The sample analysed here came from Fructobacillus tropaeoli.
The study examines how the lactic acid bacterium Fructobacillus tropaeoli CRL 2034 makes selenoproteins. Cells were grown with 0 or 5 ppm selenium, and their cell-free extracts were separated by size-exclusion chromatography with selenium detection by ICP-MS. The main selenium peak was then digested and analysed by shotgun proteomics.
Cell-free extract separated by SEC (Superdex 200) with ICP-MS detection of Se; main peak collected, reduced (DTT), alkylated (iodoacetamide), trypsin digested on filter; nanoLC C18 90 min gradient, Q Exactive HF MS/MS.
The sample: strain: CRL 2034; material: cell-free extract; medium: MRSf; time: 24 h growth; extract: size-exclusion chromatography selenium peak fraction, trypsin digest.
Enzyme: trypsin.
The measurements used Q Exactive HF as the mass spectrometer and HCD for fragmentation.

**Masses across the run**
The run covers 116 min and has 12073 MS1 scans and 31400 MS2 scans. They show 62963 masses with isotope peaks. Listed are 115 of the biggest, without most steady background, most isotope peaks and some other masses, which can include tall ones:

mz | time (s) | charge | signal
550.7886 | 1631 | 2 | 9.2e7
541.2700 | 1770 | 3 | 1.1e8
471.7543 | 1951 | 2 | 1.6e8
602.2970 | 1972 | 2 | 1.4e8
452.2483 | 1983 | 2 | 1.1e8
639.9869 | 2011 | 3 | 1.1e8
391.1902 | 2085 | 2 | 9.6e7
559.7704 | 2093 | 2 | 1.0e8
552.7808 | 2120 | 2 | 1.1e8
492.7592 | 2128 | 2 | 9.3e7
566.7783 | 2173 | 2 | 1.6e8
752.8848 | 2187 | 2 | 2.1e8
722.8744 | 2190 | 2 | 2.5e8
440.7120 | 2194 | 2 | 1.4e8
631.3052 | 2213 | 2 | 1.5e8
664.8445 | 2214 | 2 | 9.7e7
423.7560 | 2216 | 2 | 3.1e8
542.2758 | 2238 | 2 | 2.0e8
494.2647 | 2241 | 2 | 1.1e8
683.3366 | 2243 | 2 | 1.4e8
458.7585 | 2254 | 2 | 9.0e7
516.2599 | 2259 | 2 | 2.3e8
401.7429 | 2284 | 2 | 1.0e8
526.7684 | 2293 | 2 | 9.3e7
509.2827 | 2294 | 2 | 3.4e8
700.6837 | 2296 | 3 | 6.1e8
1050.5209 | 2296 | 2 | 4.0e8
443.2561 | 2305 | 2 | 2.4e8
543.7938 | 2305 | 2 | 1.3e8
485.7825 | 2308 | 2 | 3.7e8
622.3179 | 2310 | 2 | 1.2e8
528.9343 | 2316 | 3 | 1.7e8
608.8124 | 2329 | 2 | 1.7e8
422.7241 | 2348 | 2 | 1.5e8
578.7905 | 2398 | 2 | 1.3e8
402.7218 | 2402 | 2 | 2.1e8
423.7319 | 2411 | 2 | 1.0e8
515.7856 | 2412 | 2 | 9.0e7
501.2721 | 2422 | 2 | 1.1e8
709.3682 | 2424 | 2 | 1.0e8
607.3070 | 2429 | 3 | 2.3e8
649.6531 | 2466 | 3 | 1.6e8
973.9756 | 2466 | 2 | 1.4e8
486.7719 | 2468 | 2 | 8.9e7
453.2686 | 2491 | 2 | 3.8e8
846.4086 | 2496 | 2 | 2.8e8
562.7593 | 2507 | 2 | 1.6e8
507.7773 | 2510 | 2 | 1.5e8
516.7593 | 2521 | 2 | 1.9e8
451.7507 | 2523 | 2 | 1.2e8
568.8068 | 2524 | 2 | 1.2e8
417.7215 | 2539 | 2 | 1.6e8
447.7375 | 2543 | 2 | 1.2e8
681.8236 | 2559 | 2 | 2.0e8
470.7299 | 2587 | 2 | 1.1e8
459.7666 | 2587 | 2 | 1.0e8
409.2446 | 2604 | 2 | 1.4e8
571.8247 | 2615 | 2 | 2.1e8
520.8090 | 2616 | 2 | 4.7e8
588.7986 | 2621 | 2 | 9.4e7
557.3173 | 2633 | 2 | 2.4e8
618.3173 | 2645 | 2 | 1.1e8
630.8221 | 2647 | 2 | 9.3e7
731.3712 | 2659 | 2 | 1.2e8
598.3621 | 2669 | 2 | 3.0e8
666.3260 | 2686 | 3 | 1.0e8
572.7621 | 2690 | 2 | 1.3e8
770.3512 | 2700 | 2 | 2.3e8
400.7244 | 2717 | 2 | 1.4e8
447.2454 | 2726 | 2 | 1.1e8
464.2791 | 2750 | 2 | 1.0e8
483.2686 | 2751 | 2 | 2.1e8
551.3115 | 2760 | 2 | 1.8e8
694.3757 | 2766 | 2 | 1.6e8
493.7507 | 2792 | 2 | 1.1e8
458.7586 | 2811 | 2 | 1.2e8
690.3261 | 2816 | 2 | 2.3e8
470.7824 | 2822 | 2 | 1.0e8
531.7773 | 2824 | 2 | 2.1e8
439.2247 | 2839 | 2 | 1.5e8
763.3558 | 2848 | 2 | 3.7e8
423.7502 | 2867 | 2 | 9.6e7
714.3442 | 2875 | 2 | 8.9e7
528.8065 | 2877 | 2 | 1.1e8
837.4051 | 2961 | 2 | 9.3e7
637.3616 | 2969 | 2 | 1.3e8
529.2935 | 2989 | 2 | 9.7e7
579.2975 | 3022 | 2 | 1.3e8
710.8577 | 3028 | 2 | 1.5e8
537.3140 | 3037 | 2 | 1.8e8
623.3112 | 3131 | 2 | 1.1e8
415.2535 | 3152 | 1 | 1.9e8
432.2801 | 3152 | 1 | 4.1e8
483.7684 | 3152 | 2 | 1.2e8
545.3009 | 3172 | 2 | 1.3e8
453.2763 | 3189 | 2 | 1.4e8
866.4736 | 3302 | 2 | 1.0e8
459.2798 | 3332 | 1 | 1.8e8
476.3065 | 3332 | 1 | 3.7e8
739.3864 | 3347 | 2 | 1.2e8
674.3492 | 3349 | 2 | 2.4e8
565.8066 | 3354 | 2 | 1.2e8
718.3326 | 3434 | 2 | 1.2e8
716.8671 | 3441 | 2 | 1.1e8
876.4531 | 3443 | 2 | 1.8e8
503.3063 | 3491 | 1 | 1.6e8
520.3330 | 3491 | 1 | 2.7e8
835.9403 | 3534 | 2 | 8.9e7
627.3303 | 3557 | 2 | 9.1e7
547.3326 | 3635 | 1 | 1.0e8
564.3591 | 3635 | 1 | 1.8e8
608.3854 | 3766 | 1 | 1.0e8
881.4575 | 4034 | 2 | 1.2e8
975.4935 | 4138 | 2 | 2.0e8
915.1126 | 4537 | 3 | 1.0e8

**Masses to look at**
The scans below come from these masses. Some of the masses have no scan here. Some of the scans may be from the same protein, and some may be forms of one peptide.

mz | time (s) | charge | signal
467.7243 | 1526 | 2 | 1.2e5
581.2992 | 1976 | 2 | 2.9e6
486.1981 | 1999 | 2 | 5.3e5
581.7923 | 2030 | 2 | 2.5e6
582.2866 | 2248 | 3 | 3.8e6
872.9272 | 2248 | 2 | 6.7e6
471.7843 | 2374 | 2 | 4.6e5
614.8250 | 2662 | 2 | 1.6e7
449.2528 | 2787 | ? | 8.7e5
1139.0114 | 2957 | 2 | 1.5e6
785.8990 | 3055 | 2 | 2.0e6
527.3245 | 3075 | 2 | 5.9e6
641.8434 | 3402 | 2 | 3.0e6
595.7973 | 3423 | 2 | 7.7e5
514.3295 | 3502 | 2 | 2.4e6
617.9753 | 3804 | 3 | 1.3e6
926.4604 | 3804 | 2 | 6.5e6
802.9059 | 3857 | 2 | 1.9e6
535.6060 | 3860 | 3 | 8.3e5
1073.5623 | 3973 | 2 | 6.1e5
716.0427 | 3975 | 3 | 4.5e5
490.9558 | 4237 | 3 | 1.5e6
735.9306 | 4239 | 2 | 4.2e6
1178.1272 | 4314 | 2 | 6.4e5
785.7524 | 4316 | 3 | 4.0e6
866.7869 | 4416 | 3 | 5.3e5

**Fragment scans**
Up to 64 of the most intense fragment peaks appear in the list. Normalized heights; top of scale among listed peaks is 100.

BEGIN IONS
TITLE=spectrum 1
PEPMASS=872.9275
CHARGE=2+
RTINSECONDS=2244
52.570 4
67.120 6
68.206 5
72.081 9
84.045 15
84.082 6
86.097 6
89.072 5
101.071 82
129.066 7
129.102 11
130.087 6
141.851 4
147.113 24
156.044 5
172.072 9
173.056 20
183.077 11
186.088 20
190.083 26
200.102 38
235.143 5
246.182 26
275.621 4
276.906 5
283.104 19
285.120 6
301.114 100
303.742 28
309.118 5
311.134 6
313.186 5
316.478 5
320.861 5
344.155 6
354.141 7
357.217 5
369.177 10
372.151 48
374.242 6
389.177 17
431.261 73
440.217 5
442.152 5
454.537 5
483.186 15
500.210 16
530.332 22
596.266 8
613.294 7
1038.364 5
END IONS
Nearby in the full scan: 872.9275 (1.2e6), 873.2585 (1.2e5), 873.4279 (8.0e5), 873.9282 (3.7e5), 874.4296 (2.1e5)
Peak identities:
m/z 147.113: y1 +K
m/z 246.182: y2 +V
m/z 374.242: y3 +Q
m/z 431.261: y4 +G
m/z 530.332: y5 +V
m/z 173.056: b2 +DG
m/z 301.114: b3 +Q
m/z 372.151: b4 +A
m/z 500.210: b5 +Q
m/z 613.294: b6 +L
m/z 129.102: y1-H2O
m/z 130.087: y1-NH3
m/z 357.217: y3-NH3
m/z 283.104: b3-H2O
m/z 354.141: b4-H2O
m/z 483.186: b5-NH3
m/z 596.266: b6-NH3
m/z 344.155: a4
m/z 172.072: internal GN
m/z 186.088: internal GQ
m/z 200.102: internal QA
m/z 313.186: internal AQL
m/z 72.081: imm. V
m/z 84.045: imm. E-H2O
m/z 84.082: imm. K-NH3
m/z 86.097: imm. L/I
m/z 101.071: imm. Q
Proposed peptide: DGQAQLSGNSQEVGQVK - 0.99
Source protein: Beta sliding clamp (dnaN, A0A3F3HG34)

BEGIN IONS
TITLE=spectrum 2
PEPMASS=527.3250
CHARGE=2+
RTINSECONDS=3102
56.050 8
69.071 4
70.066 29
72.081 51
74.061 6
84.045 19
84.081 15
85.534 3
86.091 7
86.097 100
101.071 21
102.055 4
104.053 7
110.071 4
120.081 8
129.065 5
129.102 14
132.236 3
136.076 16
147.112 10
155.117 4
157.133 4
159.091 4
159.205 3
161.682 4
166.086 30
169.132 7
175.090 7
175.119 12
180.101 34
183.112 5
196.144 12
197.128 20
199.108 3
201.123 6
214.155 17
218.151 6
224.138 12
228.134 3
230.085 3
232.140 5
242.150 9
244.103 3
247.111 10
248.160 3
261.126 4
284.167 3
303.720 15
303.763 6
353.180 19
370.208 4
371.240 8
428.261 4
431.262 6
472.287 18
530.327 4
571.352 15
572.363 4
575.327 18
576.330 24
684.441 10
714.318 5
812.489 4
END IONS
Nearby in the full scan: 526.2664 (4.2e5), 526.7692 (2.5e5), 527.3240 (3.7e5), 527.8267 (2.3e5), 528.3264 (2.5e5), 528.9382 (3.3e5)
Peak identities:
m/z 175.119: y1 +R
m/z 371.240: y3 +PV
m/z 472.287: y4 +T
m/z 571.352: y5 +V
m/z 684.441: y6 +L
m/z 812.489: y7 +Q
m/z 242.150: b2 +QL
m/z 370.208: b3 +Q
m/z 228.134: y4-NH3++
m/z 224.138: b2-H2O
m/z 353.180: b3-NH3
m/z 101.071: a1
m/z 214.155: a2
m/z 169.132: internal PV-CO
m/z 183.112: internal VT-H2O
m/z 197.128: internal PV
m/z 199.108: internal TP
m/z 201.123: internal VT
m/z 70.066: imm. P
m/z 72.081: imm. V
m/z 74.061: imm. T
m/z 84.045: imm. Q-NH3
m/z 86.097: imm. L/I
Proposed peptide: QLQLVTPVR - 0.99
Source protein: Beta sliding clamp (dnaN, A0A3F3HG34)

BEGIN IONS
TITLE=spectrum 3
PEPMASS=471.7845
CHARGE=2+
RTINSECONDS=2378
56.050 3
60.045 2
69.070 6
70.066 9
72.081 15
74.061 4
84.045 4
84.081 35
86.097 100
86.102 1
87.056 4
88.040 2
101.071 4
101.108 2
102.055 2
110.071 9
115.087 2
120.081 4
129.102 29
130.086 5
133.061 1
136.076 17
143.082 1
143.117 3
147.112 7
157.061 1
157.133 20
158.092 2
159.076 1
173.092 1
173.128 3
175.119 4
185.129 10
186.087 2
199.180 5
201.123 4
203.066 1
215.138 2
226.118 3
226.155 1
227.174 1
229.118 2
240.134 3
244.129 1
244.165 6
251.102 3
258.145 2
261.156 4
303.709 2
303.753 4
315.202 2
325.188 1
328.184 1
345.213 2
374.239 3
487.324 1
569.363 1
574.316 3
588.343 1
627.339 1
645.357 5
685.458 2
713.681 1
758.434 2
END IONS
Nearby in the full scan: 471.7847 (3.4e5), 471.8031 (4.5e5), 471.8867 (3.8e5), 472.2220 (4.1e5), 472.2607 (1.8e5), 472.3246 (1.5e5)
Peak identities:
m/z 147.112: y1 +K
m/z 244.165: y2 +P
m/z 345.213: y3 +T
m/z 574.316: y5 +TQ
m/z 645.357: y6 +A
m/z 758.434: y7 +I
m/z 185.129: b2 +AL
m/z 129.102: y1-H2O
m/z 130.086: y1-NH3
m/z 226.155: y2-H2O
m/z 328.184: y3-NH3
m/z 627.339: y6-H2O
m/z 157.133: a2
m/z 173.092: internal AT
m/z 199.180: internal LI-CO
m/z 227.174: internal LI
m/z 70.066: imm. P
m/z 74.061: imm. T
m/z 84.045: imm. Q-NH3
m/z 84.081: imm. K-NH3
m/z 86.097: imm. L/I
m/z 101.071: imm. Q
m/z 101.108: imm. K
Proposed peptide: ALIATQTPK - 0.90
Source protein: MFS family (AraJ) (R53137_KAKDMLNK_00146, A0ABN9YJ45)

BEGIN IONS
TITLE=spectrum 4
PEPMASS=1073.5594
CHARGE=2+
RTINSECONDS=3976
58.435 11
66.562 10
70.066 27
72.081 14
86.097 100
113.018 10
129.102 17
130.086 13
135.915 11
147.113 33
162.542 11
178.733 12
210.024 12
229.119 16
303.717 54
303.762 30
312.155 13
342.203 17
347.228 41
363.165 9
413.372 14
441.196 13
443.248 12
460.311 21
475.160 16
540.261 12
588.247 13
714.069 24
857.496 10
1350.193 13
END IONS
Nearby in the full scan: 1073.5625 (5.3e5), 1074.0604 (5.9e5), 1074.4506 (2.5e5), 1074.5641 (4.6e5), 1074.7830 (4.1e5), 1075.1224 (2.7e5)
Peak identities:
m/z 147.113: y1 +K
m/z 347.228: y3 +SI
m/z 460.311: y4 +I
m/z 229.119: b2 +LD
m/z 342.203: b3 +L
m/z 443.248: b4 +T
m/z 129.102: y1-H2O
m/z 130.086: y1-NH3
m/z 72.081: imm. V
m/z 86.097: imm. L/I
Proposed peptide: LDLTEEDLVLTGSNADISIK - 0.90
Source protein: Beta sliding clamp (dnaN, A0A3F3HG34)

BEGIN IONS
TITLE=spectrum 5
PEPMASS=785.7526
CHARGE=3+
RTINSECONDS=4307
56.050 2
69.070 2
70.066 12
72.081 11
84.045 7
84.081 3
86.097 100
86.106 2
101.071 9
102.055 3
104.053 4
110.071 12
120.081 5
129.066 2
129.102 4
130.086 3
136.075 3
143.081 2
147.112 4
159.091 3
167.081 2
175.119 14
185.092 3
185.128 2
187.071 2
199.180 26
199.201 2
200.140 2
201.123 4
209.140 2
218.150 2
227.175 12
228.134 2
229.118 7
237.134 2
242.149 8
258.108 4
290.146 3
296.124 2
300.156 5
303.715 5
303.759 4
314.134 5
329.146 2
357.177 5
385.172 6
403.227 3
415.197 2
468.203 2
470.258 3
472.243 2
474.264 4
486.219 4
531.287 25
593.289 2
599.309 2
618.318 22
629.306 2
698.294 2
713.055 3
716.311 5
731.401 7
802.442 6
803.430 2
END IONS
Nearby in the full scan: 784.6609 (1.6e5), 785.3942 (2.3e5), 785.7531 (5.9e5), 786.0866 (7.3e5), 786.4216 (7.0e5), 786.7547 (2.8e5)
Peak identities:
m/z 175.119: y1 +R
m/z 290.146: y2 +D
m/z 403.227: y3 +I
m/z 474.264: y4 +A
m/z 531.287: y5 +G
m/z 618.318: y6 +S
m/z 731.401: y7 +L
m/z 802.442: y8 +A
m/z 227.175: b2 +LI
m/z 199.180: a2
m/z 129.066: internal GA
m/z 143.081: internal AA
m/z 167.081: internal PS-H2O
m/z 185.092: internal PS
m/z 185.128: internal AL
m/z 187.071: internal DA
m/z 201.123: internal LS
m/z 229.118: internal ID
m/z 242.149: internal LQ
m/z 258.108: internal DAA
m/z 296.124: internal PSE-H2O
m/z 300.156: internal IDA
m/z 314.134: internal PSE
m/z 329.146: internal DAAA
m/z 357.177: internal QID
m/z 385.172: internal PSEA
m/z 470.258: internal LQID
m/z 486.219: internal PSEAT
m/z 70.066: imm. P
m/z 84.045: imm. E-H2O
m/z 86.097: imm. L/I
m/z 101.071: imm. Q
m/z 102.055: imm. E
Proposed peptide: LIPSEATTELQIDAAALSGAIDR - 0.90
Source protein: Beta sliding clamp (dnaN, A0A3F3HG34)

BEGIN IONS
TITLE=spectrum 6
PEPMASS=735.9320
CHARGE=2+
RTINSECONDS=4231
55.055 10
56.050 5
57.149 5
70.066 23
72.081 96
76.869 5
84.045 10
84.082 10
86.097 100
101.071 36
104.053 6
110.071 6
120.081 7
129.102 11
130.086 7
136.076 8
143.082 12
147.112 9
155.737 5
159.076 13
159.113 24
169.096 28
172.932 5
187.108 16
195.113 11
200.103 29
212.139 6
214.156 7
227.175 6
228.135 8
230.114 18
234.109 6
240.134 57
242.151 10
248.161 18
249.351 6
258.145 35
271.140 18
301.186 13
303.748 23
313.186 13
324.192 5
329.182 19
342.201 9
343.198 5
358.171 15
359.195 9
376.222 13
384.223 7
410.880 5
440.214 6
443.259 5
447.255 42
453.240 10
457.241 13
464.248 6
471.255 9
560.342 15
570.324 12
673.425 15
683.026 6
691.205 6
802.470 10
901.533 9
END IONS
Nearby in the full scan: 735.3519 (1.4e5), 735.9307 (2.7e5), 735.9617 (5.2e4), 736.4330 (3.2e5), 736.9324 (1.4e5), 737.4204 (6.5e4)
Peak identities:
m/z 147.112: y1 +K
m/z 248.161: y2 +T
m/z 376.222: y3 +Q
m/z 447.255: y4 +A
m/z 560.342: y5 +I
m/z 673.425: y6 +I
m/z 802.470: y7 +E
m/z 901.533: y8 +V
m/z 187.108: b2 +VS
m/z 258.145: b3 +A
m/z 329.182: b4 +A
m/z 457.241: b5 +Q
m/z 570.324: b6 +L
m/z 129.102: y1-H2O
m/z 130.086: y1-NH3
m/z 359.195: y3-NH3
m/z 169.096: b2-H2O
m/z 240.134: b3-H2O
m/z 440.214: b5-NH3
m/z 159.113: a2
m/z 301.186: a4
m/z 143.082: internal AA
m/z 159.076: internal SA
m/z 200.103: internal AQ
m/z 214.156: internal QL-CO
m/z 227.175: internal II
m/z 230.114: internal QT
m/z 242.151: internal QL
m/z 271.140: internal AAQ
m/z 313.186: internal AQL
m/z 324.192: internal LVE-H2O
m/z 342.201: internal LVE
m/z 358.171: internal SAAQ
m/z 384.223: internal AAQL
m/z 72.081: imm. V
m/z 84.045: imm. E-H2O
m/z 84.082: imm. K-NH3
m/z 86.097: imm. L/I
m/z 101.071: imm. Q
Proposed peptide: VSAAQLVEIIAQTK - 0.99
Source protein: Beta sliding clamp (dnaN, A0A3F3HG34)

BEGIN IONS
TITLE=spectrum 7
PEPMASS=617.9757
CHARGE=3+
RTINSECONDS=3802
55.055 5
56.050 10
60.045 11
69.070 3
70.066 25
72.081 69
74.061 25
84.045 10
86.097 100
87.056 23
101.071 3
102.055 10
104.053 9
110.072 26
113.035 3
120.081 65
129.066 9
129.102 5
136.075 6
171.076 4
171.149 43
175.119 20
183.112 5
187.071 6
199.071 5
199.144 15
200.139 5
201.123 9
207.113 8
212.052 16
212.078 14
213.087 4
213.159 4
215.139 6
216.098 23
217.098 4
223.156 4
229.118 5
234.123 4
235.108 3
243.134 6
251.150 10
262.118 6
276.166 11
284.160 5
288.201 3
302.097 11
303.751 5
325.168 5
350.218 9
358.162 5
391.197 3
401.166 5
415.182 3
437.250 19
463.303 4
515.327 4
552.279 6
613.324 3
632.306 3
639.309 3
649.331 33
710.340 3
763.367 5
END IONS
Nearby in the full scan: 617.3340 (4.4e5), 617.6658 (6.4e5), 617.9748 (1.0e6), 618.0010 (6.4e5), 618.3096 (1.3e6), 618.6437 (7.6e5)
Peak identities:
m/z 175.119: y1 +R
m/z 437.250: y3 +YV
m/z 552.279: y4 +D
m/z 649.331: y5 +P
m/z 325.168: y5++
m/z 763.367: y6 +N
m/z 199.144: b2 +VV
m/z 613.324: b6
m/z 632.306: y5-NH3
m/z 171.149: a2
m/z 183.112: internal IS-H2O
m/z 187.071: internal GE
m/z 201.123: internal IS
m/z 207.113: internal SF-CO
m/z 213.087: internal PD
m/z 215.139: internal LE-CO
m/z 217.098: internal SF-H2O
m/z 229.118: internal DL
m/z 234.123: internal FN-CO
m/z 235.108: internal SF
m/z 243.134: internal LE
m/z 262.118: internal FN
m/z 302.097: internal GED
m/z 358.162: internal EDL
m/z 401.166: internal VGED
m/z 415.182: internal GEDL
m/z 60.045: imm. S
m/z 70.066: imm. P
m/z 72.081: imm. V
m/z 84.045: imm. E-H2O
m/z 86.097: imm. L/I
m/z 87.056: imm. N
m/z 102.055: imm. E
m/z 120.081: imm. F
m/z 136.075: imm. Y
Proposed peptide: VVGEDLEISFNPDYVR - 0.90
Source protein: Beta sliding clamp (dnaN, A0A3F3HG34)

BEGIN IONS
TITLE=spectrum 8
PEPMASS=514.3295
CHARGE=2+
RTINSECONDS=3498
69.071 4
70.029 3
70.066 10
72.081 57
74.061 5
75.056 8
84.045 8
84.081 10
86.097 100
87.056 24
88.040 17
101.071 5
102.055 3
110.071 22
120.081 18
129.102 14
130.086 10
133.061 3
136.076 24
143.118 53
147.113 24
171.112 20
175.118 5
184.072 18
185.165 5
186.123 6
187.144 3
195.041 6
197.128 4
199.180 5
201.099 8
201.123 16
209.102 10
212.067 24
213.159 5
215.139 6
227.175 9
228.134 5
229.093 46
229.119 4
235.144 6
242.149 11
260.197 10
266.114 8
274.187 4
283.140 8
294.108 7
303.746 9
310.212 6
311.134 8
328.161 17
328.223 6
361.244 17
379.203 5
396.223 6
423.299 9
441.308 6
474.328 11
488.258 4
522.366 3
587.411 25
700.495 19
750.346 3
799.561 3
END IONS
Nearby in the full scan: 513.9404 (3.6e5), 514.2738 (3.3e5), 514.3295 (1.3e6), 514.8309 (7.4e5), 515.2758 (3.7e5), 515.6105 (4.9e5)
Peak identities:
m/z 147.113: y1 +K
m/z 260.197: y2 +I
m/z 361.244: y3 +T
m/z 474.328: y4 +L
m/z 587.411: y5 +L
m/z 700.495: y6 +I
m/z 799.561: y7 +V
m/z 229.093: b2 +NN
m/z 328.161: b3 +V
m/z 129.102: y1-H2O
m/z 130.086: y1-NH3
m/z 212.067: b2-NH3
m/z 311.134: b3-NH3
m/z 87.056: a1
m/z 201.099: a2
m/z 185.165: internal VI-CO
m/z 187.144: internal LT-CO
m/z 197.128: internal LT-H2O
m/z 199.180: internal IL-CO
m/z 213.159: internal VI
m/z 215.139: internal LT
m/z 227.175: internal IL
m/z 310.212: internal LLT-H2O
m/z 328.223: internal LLT
m/z 441.308: internal ILLT
m/z 72.081: imm. V
m/z 74.061: imm. T
m/z 84.081: imm. K-NH3
m/z 86.097: imm. L/I
Proposed peptide: NNVILLTIK - 0.99
Source protein: Beta sliding clamp (dnaN, A0A3F3HG34)

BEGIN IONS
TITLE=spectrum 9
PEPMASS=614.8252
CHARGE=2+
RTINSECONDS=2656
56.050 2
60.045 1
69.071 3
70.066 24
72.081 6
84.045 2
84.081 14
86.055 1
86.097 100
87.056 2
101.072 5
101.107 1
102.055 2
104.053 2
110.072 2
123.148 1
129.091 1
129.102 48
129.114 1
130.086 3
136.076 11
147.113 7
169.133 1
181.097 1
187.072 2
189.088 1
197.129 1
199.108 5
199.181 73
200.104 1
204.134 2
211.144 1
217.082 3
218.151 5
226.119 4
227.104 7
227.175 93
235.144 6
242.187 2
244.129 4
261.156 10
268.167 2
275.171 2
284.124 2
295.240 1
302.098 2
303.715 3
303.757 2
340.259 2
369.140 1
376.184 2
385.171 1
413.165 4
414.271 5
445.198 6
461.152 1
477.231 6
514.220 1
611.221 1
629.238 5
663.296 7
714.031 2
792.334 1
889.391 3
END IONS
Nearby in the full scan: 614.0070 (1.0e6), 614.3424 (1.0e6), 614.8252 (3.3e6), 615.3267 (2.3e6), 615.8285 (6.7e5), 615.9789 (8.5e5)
Peak identities:
m/z 147.113: y1 +K
m/z 261.156: y2 +N
m/z 376.184: y3 +D
m/z 477.231: y4 +T
m/z 663.296: y6 +GE
m/z 792.334: y7 +E
m/z 889.391: y8 +P
m/z 445.198: y8++
m/z 227.175: b2 +II
m/z 340.259: b3 +I
m/z 129.102: y1-H2O
m/z 130.086: y1-NH3
m/z 244.129: y2-NH3
m/z 199.181: a2
m/z 187.072: internal EG
m/z 189.088: internal TD-CO
m/z 199.108: internal PE-CO
m/z 211.144: internal IP
m/z 217.082: internal TD
m/z 227.104: internal PE
m/z 284.124: internal PEG
m/z 413.165: internal PEGE
m/z 629.238: internal PEGETD
m/z 70.066: imm. P
m/z 84.045: imm. E-H2O
m/z 84.081: imm. K-NH3
m/z 86.097: imm. L/I
m/z 87.056: imm. N
m/z 101.107: imm. K
m/z 102.055: imm. E
Proposed peptide: IIIPEGETDNK - 0.99
Source protein: Beta sliding clamp (dnaN, A0A3F3HG34)

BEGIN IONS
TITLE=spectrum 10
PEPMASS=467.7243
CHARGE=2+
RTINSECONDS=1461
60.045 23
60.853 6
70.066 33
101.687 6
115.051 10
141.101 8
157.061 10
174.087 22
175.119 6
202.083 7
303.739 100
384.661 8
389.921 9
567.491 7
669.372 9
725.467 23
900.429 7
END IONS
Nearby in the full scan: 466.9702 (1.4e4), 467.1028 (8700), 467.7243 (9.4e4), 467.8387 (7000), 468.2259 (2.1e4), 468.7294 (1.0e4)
Peak identities:
m/z 175.119: y1 +R
m/z 202.083: b2 +NS
m/z 669.372: y7-CH4SO
m/z 174.087: a2
m/z 60.045: imm. S
m/z 70.066: imm. P
Proposed peptide: NSPAGM(ox)VSR - 0.35
Source protein: MFS family (AraJ) (R53137_KAKDMLNK_00146, A0ABN9YJ45), if the peptide is right

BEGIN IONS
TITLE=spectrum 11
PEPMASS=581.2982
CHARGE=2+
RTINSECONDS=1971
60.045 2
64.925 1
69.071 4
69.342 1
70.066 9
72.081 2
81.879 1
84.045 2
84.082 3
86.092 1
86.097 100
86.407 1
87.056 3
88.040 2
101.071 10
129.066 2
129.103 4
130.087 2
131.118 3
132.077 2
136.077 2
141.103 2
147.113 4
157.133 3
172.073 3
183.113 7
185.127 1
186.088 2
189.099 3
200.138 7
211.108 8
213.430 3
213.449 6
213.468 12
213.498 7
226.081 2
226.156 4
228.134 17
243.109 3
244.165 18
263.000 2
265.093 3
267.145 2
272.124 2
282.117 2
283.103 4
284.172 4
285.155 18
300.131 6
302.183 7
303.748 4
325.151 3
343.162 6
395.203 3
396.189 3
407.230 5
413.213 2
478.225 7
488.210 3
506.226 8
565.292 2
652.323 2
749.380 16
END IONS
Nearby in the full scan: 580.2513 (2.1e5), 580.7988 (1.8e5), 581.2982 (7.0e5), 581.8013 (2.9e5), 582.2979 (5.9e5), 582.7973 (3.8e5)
Peak identities:
m/z 147.113: y1 +K
m/z 244.165: y2 +P
m/z 407.230: y3 +Y
m/z 565.292: y5 +SA
m/z 652.323: y6 +S
m/z 749.380: y7 +P
m/z 228.134: b2 +IN
m/z 285.155: b3 +G
m/z 413.213: b4 +Q
m/z 129.103: y1-H2O
m/z 130.087: y1-NH3
m/z 226.156: y2-H2O
m/z 211.108: b2-NH3
m/z 267.145: b3-H2O
m/z 395.203: b4-H2O
m/z 396.189: b4-NH3
m/z 200.138: a2
m/z 172.073: internal NG
m/z 186.088: internal GQ
m/z 272.124: internal PSS
m/z 300.131: internal NGQ
m/z 343.162: internal PSSA
m/z 506.226: internal PSSAY
m/z 60.045: imm. S
m/z 70.066: imm. P
m/z 84.045: imm. Q-NH3
m/z 84.082: imm. K-NH3
m/z 86.097: imm. L/I
m/z 87.056: imm. N
m/z 101.071: imm. Q
m/z 136.077: imm. Y
Proposed peptide: INGQPSSAYPK - 0.99
Source protein: Beta sliding clamp (dnaN, A0A3F3HG34)

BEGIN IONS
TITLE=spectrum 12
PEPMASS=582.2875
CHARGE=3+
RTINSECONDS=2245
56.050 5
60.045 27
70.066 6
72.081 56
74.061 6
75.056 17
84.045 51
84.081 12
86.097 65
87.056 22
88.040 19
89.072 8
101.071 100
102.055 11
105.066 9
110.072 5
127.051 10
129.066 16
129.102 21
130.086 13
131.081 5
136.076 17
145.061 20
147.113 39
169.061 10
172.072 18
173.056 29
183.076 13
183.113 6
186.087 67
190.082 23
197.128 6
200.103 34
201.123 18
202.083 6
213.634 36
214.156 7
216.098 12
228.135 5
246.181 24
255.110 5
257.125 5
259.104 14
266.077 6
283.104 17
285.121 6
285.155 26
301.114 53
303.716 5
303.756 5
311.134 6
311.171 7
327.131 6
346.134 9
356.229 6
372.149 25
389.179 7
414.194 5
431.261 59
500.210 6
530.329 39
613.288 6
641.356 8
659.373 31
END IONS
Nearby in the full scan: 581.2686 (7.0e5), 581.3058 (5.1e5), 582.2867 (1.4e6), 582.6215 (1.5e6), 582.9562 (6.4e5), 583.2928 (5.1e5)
The same neutral mass as scan 1, at another charge and at about the same time. Recurring here: that scan's b3, b4, b5, b6, y1, y2, y4 and y5.
Peak identities:
m/z 147.113: y1 +K
m/z 74.061: y1++
m/z 246.181: y2 +V
m/z 431.261: y4 +GQ
m/z 530.329: y5 +V
m/z 659.373: y6 +E
m/z 173.056: b2 +DG
m/z 301.114: b3 +Q
m/z 372.149: b4 +A
m/z 500.210: b5 +Q
m/z 613.288: b6 +L
m/z 129.102: y1-H2O
m/z 130.086: y1-NH3
m/z 356.229: y3-H2O
m/z 641.356: y6-H2O
m/z 283.104: b3-H2O
m/z 88.040: a1
m/z 145.061: a2
m/z 172.072: internal GN
m/z 183.113: internal LS-H2O
m/z 186.087: internal GQ
m/z 200.103: internal QA
m/z 201.123: internal LS
m/z 202.083: internal NS
m/z 216.098: internal SQ
m/z 228.135: internal QV
m/z 257.125: internal GQA
m/z 259.104: internal SGN
m/z 285.155: internal VGQ
m/z 346.134: internal SGNS
m/z 60.045: imm. S
m/z 72.081: imm. V
m/z 84.045: imm. E-H2O
m/z 84.081: imm. K-NH3
m/z 86.097: imm. L/I
m/z 87.056: imm. N
m/z 101.071: imm. Q
m/z 102.055: imm. E
Proposed peptide: DGQAQLSGNSQEVGQVK - 0.99
Source protein: Beta sliding clamp (dnaN, A0A3F3HG34)

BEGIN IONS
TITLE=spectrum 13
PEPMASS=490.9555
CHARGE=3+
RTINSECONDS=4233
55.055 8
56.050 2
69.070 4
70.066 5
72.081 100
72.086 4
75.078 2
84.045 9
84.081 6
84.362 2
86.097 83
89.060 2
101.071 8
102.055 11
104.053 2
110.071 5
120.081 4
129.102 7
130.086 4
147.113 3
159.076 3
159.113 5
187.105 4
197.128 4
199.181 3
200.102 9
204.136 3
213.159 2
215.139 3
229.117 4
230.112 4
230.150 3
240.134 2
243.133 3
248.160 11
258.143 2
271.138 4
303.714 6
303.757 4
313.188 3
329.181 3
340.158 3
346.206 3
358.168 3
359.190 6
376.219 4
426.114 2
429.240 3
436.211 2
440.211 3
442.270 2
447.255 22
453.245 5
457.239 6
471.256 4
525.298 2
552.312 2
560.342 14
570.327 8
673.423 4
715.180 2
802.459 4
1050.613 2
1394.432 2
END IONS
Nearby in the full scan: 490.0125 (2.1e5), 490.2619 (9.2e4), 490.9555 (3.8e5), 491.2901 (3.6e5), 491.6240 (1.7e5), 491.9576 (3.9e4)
The same neutral mass as scan 6, at another charge and at about the same time. The peaks in common include scan 6's b6, y1, y2, y3, y4, y5, y6 and y7.
Peak identities:
m/z 147.113: y1 +K
m/z 248.160: y2 +T
m/z 376.219: y3 +Q
m/z 447.255: y4 +A
m/z 560.342: y5 +I
m/z 673.423: y6 +I
m/z 802.459: y7 +E
m/z 187.105: b2 +VS
m/z 258.143: b3 +A
m/z 329.181: b4 +A
m/z 457.239: b5 +Q
m/z 570.327: b6 +L
m/z 129.102: y1-H2O
m/z 130.086: y1-NH3
m/z 359.190: y3-NH3
m/z 429.240: y4-H2O
m/z 442.270: y8-H2O++
m/z 240.134: b3-H2O
m/z 440.211: b5-NH3
m/z 552.312: b6-H2O
m/z 159.113: a2
m/z 230.150: a3
m/z 159.076: internal SA
m/z 200.102: internal AQ
m/z 213.159: internal LV
m/z 215.139: internal EI-CO
m/z 229.117: internal VE
m/z 230.112: internal QT
m/z 243.133: internal EI
m/z 271.138: internal AAQ
m/z 313.188: internal AQL
m/z 72.081: imm. V
m/z 84.045: imm. E-H2O
m/z 84.081: imm. K-NH3
m/z 86.097: imm. L/I
m/z 101.071: imm. Q
m/z 102.055: imm. E
Proposed peptide: VSAAQLVEIIAQTK - 0.99
Source protein: Beta sliding clamp (dnaN, A0A3F3HG34)

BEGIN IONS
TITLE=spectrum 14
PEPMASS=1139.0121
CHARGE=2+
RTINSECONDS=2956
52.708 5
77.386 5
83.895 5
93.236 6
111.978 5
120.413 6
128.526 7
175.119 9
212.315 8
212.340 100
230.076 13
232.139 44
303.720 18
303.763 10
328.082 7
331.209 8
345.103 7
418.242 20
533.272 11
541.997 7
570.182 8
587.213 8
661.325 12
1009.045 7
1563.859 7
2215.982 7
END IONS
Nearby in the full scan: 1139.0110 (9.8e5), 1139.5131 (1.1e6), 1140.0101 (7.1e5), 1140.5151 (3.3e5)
Peak identities: -
Proposed peptide: no reliable match

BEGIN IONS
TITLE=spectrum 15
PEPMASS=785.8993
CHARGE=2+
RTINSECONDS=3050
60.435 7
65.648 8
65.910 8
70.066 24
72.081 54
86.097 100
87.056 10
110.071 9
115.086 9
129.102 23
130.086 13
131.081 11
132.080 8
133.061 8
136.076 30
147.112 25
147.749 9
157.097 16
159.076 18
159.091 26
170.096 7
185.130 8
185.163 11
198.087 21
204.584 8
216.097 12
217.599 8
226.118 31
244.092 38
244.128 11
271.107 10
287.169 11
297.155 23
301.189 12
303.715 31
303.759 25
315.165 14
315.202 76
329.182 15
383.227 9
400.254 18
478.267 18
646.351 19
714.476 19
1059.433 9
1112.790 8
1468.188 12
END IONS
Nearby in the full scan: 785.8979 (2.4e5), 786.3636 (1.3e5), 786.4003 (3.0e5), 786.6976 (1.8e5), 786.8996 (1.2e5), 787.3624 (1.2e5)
Peak identities:
m/z 147.112: y1 +K
m/z 315.202: y3 +PA
m/z 478.267: y4 +Y
m/z 646.351: y6 +PA
m/z 157.097: b2 +VG
m/z 244.128: b3 +S
m/z 315.165: b4 +A
m/z 130.086: y1-NH3
m/z 226.118: b3-H2O
m/z 297.155: b4-H2O
m/z 129.102: a2
m/z 287.169: a4
m/z 131.081: internal SA-CO
m/z 159.076: internal SA
m/z 185.130: internal AL
m/z 198.087: internal GSA-H2O
m/z 216.097: internal GSA
m/z 329.182: internal GSAL
m/z 70.066: imm. P
m/z 72.081: imm. V
m/z 86.097: imm. L/I
m/z 87.056: imm. N
m/z 136.076: imm. Y
Proposed peptide: VGSALYGYNPAYPAK - 0.99
Source protein: Alanine racemase (R53137_KAKDMLNK_00771, A0ABM9MU47)

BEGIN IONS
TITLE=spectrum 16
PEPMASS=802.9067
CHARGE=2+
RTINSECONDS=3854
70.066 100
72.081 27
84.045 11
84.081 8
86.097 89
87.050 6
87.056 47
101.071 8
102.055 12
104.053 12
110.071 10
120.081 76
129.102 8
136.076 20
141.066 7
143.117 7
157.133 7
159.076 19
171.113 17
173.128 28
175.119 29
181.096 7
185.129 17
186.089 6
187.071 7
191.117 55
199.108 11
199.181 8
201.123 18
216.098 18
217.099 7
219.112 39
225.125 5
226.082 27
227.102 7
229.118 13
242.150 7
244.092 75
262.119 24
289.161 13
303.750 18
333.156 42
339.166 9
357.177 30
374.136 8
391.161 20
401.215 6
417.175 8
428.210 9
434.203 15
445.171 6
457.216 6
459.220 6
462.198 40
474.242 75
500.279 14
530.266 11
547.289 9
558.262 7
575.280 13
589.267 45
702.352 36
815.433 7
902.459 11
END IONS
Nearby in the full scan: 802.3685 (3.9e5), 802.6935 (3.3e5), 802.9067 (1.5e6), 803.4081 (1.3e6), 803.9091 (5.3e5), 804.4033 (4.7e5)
Peak identities:
m/z 175.119: y1 +R
m/z 289.161: y2 +N
m/z 474.242: y4 +GQ
m/z 589.267: y5 +D
m/z 702.352: y6 +L
m/z 815.433: y7 +L
m/z 902.459: y8 +S
m/z 219.112: b2 +AF
m/z 333.156: b3 +N
m/z 462.198: b4 +E
m/z 575.280: b5 +L
m/z 457.216: y4-NH3
m/z 445.171: b4-NH3
m/z 191.117: a2
m/z 434.203: a4
m/z 547.289: a5
m/z 173.128: internal SL-CO
m/z 186.089: internal GQ
m/z 201.123: internal SL
m/z 216.098: internal QS
m/z 226.082: internal NE-H2O
m/z 229.118: internal LD
m/z 242.150: internal LQ
m/z 244.092: internal NE
m/z 262.119: internal FN
m/z 339.166: internal NEL-H2O
m/z 357.177: internal NEL
m/z 391.161: internal FNE
m/z 84.045: imm. E-H2O
m/z 86.097: imm. L/I
m/z 87.056: imm. N
m/z 101.071: imm. Q
m/z 102.055: imm. E
m/z 120.081: imm. F
Proposed peptide: AFNELQSLLDGQNR - 0.99
Source protein: Beta sliding clamp (dnaN, A0A3F3HG34)

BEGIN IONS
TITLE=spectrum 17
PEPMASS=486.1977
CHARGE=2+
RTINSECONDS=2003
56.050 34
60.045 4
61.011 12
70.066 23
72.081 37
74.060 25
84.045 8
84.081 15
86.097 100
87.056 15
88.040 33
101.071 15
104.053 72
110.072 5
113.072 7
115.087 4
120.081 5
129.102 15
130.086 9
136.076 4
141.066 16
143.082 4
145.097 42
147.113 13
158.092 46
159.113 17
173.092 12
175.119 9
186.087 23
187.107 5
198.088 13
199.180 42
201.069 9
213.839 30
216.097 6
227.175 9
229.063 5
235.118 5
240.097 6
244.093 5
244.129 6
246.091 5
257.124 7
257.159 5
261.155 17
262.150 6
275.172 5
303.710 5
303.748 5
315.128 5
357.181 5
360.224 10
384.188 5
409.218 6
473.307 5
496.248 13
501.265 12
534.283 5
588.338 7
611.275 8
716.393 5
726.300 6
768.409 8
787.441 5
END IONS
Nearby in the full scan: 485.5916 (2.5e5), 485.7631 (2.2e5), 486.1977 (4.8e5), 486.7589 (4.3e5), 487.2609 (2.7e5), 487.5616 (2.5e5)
Peak identities:
m/z 175.119: y1 +R
m/z 262.150: y2 +S
m/z 409.218: y3 +F
m/z 496.248: y4 +S
m/z 611.275: y5 +D
m/z 726.300: y6 +D
m/z 246.091: b2 +MN
m/z 158.092: y1-NH3
m/z 229.063: b2-NH3
m/z 60.045: imm. S
m/z 87.056: imm. N
m/z 88.040: imm. D
m/z 104.053: imm. M
m/z 120.081: imm. F
Proposed peptide: MNDDSFSR - 0.99
Source protein: Alanine racemase (R53137_KAKDMLNK_00771, A0ABM9MU47)

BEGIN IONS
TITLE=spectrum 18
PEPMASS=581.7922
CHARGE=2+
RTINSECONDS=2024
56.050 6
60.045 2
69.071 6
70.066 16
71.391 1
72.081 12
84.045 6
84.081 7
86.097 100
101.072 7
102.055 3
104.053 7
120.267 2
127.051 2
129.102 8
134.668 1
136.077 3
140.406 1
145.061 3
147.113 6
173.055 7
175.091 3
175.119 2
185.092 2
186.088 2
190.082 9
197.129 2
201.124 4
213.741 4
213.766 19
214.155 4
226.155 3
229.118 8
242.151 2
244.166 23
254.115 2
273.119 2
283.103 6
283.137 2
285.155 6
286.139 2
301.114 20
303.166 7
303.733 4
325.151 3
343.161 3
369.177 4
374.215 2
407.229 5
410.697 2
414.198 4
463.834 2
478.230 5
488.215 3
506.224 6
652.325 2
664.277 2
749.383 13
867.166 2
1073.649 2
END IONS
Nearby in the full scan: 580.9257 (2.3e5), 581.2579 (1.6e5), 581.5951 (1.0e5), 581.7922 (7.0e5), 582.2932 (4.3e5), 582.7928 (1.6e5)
Relative to scan 11, the neutral mass is about 0.99 Da heavier. The peaks in common include scan 11's y1, y2, y3, y6 and y7. Shifted by that mass: that scan's b2 to 229.118, b3 to 286.139, b4 to 414.198.
Peak identities:
m/z 147.113: y1 +K
m/z 244.166: y2 +P
m/z 407.229: y3 +Y
m/z 652.325: y6 +SSA
m/z 749.383: y7 +P
m/z 229.118: b2 +IN(deam)
m/z 286.139: b3 +G
m/z 414.198: b4 +Q
m/z 129.102: y1-H2O
m/z 226.155: y2-H2O
m/z 201.124: a2
m/z 145.061: internal N(deam)G-CO
m/z 173.055: internal N(deam)G
m/z 185.092: internal PS
m/z 186.088: internal GQ
m/z 301.114: internal N(deam)GQ
m/z 343.161: internal PSSA
m/z 506.224: internal PSSAY
m/z 60.045: imm. S
m/z 70.066: imm. P
m/z 84.045: imm. Q-NH3
m/z 84.081: imm. K-NH3
m/z 86.097: imm. L/I
m/z 101.072: imm. Q
m/z 136.077: imm. Y
Proposed peptide: IN(deam)GQPSSAYPK - 0.98
Source protein: Beta sliding clamp (dnaN, A0A3F3HG34)

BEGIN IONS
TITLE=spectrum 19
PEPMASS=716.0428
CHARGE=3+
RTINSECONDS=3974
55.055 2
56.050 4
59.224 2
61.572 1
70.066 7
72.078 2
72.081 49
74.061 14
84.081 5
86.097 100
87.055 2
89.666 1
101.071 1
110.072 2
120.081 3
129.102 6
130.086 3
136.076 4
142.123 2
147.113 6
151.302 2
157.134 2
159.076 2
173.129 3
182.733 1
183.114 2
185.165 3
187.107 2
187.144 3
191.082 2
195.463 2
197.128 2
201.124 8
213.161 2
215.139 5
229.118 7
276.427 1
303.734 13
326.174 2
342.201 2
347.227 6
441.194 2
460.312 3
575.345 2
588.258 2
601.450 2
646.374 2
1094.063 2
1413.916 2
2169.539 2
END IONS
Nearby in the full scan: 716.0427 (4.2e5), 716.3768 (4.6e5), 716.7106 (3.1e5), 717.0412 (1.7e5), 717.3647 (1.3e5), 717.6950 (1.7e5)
Same neutral mass as scan 4, at another charge and at about the same time. The peaks in common include scan 4's b2, b3, y1, y3 and y4.
Peak identities:
m/z 147.113: y1 +K
m/z 74.061: y1++
m/z 347.227: y3 +SI
m/z 460.312: y4 +I
m/z 575.345: y5 +D
m/z 646.374: y6 +A
m/z 229.118: b2 +LD
m/z 342.201: b3 +L
m/z 129.102: y1-H2O
m/z 130.086: y1-NH3
m/z 201.124: a2
m/z 159.076: internal TG
m/z 185.165: internal LV-CO
m/z 187.144: internal LT-CO
m/z 197.128: internal LT-H2O
m/z 213.161: internal LV
m/z 215.139: internal LT
m/z 72.081: imm. V
m/z 84.081: imm. K-NH3
m/z 86.097: imm. L/I
m/z 87.055: imm. N
Proposed peptide: LDLTEEDLVLTGSNADISIK - 0.90
Source protein: Beta sliding clamp (dnaN, A0A3F3HG34)

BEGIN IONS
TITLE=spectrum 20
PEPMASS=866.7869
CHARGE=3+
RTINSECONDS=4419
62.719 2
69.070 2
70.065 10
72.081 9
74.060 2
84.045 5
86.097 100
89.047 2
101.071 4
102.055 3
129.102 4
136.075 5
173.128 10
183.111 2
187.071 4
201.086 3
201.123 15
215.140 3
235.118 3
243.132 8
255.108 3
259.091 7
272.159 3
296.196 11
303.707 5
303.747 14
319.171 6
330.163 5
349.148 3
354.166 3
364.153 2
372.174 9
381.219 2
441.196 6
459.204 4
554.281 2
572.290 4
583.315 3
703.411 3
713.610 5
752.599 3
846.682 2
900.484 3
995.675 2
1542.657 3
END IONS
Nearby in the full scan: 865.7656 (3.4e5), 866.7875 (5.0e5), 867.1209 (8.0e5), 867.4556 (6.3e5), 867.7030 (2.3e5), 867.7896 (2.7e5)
Peak identities:
m/z 319.171: y3 +GSR
m/z 703.411: y7
m/z 583.315: y11++
m/z 201.123: b2 +IS
m/z 572.290: b5 +IEE
m/z 183.111: b2-H2O
m/z 296.196: b3-H2O
m/z 554.281: b5-H2O
m/z 173.128: a2
m/z 201.086: internal AE
m/z 215.140: internal LT
m/z 235.118: internal PH
m/z 243.132: internal IE
m/z 259.091: internal EE
m/z 272.159: internal LTG
m/z 330.163: internal SIE
m/z 349.148: internal YGQ
m/z 354.166: internal IEE-H2O
m/z 372.174: internal IEE
m/z 459.204: internal SIEE
m/z 70.065: imm. P
m/z 72.081: imm. V
m/z 74.060: imm. T
m/z 84.045: imm. E-H2O
m/z 86.097: imm. L/I
m/z 101.071: imm. Q
m/z 102.055: imm. E
m/z 136.075: imm. Y
Proposed peptide: ISIEELAEYGQSIPHEVLTGIGSR - 0.60
Source protein: Alanine racemase (R53137_KAKDMLNK_00771, A0ABM9MU47), if the peptide is right

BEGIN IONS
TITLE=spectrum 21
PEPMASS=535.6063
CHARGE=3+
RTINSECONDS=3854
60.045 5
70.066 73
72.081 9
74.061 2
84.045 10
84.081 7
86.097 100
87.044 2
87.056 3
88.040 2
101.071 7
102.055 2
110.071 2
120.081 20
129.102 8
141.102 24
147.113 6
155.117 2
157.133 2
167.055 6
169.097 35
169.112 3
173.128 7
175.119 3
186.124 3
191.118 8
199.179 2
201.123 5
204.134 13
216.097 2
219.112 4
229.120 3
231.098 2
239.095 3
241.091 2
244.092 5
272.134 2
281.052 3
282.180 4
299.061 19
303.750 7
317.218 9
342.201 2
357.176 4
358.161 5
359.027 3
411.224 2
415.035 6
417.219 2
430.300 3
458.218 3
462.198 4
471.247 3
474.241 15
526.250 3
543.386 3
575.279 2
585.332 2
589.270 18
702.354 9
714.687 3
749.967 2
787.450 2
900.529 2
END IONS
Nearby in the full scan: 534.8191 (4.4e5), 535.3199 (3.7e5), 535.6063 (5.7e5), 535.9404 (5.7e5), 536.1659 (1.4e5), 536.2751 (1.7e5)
Same neutral mass as scan 16, in a different charge state and at about the same time. The peaks in common include that scan's b2, b4, b5, y1, y4, y5 and y6.
Peak identities:
m/z 175.119: y1 +R
m/z 417.219: y3 +QN
m/z 474.241: y4 +G
m/z 589.270: y5 +D
m/z 702.354: y6 +L
m/z 219.112: b2 +AF
m/z 462.198: b4 +NE
m/z 575.279: b5 +L
m/z 272.134: y2-NH3
m/z 191.118: a2
m/z 342.201: internal LLD
m/z 357.176: internal NEL
m/z 60.045: imm. S
m/z 84.045: imm. E-H2O
m/z 86.097: imm. L/I
m/z 87.056: imm. N
m/z 88.040: imm. D
m/z 101.071: imm. Q
m/z 102.055: imm. E
m/z 120.081: imm. F
Proposed peptide: AFNELQSLLDGQNR - 0.99
Source protein: Beta sliding clamp (dnaN, A0A3F3HG34)

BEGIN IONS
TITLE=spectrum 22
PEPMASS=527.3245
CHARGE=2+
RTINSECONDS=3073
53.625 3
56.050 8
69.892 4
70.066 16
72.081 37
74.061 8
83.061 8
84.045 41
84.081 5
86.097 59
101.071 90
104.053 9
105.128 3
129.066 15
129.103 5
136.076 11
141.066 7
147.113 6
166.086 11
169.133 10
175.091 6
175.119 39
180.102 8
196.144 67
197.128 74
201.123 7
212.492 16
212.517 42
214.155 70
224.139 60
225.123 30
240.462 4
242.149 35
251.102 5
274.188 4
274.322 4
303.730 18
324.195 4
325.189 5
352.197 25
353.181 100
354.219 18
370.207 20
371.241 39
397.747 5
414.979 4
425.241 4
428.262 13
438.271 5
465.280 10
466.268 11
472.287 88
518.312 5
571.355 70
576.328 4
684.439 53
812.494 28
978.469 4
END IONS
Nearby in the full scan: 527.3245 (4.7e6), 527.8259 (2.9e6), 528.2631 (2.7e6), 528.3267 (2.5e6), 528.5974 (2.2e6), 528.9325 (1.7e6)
The same precursor as scan 2 and at about the same time. Shared peaks include scan 2's b2, b3, y1, y3, y4, y5, y6 and y7.
Peak identities:
m/z 175.119: y1 +R
m/z 274.188: y2 +V
m/z 371.241: y3 +P
m/z 472.287: y4 +T
m/z 571.355: y5 +V
m/z 684.439: y6 +L
m/z 812.494: y7 +Q
m/z 242.149: b2 +QL
m/z 370.207: b3 +Q
m/z 397.747: y7-H2O++
m/z 224.139: b2-H2O
m/z 225.123: b2-NH3
m/z 352.197: b3-H2O
m/z 353.181: b3-NH3
m/z 465.280: b4-H2O
m/z 466.268: b4-NH3
m/z 101.071: a1
m/z 214.155: a2
m/z 518.312: precursor-H2O++
m/z 169.133: internal PV-CO
m/z 197.128: internal PV
m/z 201.123: internal VT
m/z 70.066: imm. P
m/z 72.081: imm. V
m/z 74.061: imm. T
m/z 84.045: imm. Q-NH3
m/z 86.097: imm. L/I
Proposed peptide: QLQLVTPVR - 0.99
Source protein: Beta sliding clamp (dnaN, A0A3F3HG34)

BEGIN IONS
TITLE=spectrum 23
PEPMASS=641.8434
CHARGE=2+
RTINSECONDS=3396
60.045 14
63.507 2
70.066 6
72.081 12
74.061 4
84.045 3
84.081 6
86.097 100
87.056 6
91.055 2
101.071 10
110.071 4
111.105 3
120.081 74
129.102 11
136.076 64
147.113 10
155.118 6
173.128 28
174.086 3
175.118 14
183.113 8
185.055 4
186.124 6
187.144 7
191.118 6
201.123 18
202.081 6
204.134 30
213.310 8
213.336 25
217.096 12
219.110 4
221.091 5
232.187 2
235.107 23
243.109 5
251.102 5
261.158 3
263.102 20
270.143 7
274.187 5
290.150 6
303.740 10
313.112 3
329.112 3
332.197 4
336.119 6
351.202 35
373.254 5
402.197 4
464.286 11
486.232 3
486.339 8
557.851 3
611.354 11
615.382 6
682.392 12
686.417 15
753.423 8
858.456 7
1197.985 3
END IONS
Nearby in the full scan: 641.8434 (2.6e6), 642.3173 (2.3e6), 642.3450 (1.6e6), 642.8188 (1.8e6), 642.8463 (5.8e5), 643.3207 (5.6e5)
Peak identities:
m/z 147.113: y1 +K
m/z 204.134: y2 +G
m/z 351.202: y3 +F
m/z 464.286: y4 +I
m/z 611.354: y5 +F
m/z 682.392: y6 +A
m/z 753.423: y7 +A
m/z 201.123: b2 +LS
m/z 402.197: b4 +SN
m/z 129.102: y1-H2O
m/z 186.124: y2-H2O
m/z 183.113: b2-H2O
m/z 270.143: b3-H2O
m/z 173.128: a2
m/z 174.086: internal SN-CO
m/z 202.081: internal SN
m/z 243.109: internal NQ
m/z 261.158: internal FI
m/z 290.150: internal AAF
m/z 332.197: internal AFI
m/z 60.045: imm. S
m/z 84.045: imm. Q-NH3
m/z 84.081: imm. K-NH3
m/z 86.097: imm. L/I
m/z 87.056: imm. N
m/z 101.071: imm. Q
m/z 120.081: imm. F
Proposed peptide: LSSNQAAFIFGK - 0.99
Source protein: Beta sliding clamp (dnaN, A0A3F3HG34)
Another precursor seems to contribute: FDYGDAELVVR (2+, m/z 642.32): y1 175.118, b2 263.102, y2 274.187, y3 373.254, y4 486.339, y5 615.382, y6 686.417

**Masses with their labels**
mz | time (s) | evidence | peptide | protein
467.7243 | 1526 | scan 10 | NSPAGM(ox)VSR (only a guess) | MFS family (AraJ) (A0ABN9YJ45), if the peptide is right
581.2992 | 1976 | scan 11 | INGQPSSAYPK | dnaN
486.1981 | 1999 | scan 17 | MNDDSFSR | Alanine racemase (A0ABM9MU47)
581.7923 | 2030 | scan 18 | IN(deam)GQPSSAYPK | dnaN
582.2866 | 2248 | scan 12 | DGQAQLSGNSQEVGQVK | dnaN
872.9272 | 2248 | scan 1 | DGQAQLSGNSQEVGQVK | dnaN
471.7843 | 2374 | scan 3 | ALIATQTPK | MFS family (AraJ) (A0ABN9YJ45)
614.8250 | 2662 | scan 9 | IIIPEGETDNK | dnaN
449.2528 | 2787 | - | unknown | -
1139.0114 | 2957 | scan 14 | unknown | -
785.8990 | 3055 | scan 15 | VGSALYGYNPAYPAK | Alanine racemase (A0ABM9MU47)
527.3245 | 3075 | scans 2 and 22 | QLQLVTPVR | dnaN
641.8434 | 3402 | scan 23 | LSSNQAAFIFGK | dnaN
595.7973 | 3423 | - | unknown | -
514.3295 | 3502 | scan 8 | NNVILLTIK | dnaN
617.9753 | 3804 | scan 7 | VVGEDLEISFNPDYVR | dnaN
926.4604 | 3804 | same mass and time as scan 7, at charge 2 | VVGEDLEISFNPDYVR | dnaN
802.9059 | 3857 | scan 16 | AFNELQSLLDGQNR | dnaN
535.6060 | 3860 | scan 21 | AFNELQSLLDGQNR | dnaN
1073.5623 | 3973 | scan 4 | LDLTEEDLVLTGSNADISIK | dnaN
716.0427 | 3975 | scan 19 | LDLTEEDLVLTGSNADISIK | dnaN
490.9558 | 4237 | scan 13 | VSAAQLVEIIAQTK | dnaN
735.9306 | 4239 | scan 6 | VSAAQLVEIIAQTK | dnaN
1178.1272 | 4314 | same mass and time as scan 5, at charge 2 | LIPSEATTELQIDAAALSGAIDR | dnaN
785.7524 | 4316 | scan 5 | LIPSEATTELQIDAAALSGAIDR | dnaN
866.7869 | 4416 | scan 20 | ISIEELAEYGQSIPHEVLTGIGSR (uncertain) | Alanine racemase (A0ABM9MU47), if the peptide is right

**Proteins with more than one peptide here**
- Scans 1, 2, 4, 5, 6, 7, 8, 9, 11, 12, 13, 16, 18, 19, 21, 22 and 23: 11 peptides of Beta sliding clamp (dnaN, A0A3F3HG34). These scans cover residues 35-54, 113-123, 135-148, 206-219, 224-235, 253-275, 285-310, 318-333 and 356-375 of its 377 residues.
- Scans 15 and 17: 2 peptides of Alanine racemase (R53137_KAKDMLNK_00771, A0ABM9MU47). These scans cover residues 1-8 and 230-244 of its 379 residues. Scan 20 may belong here too.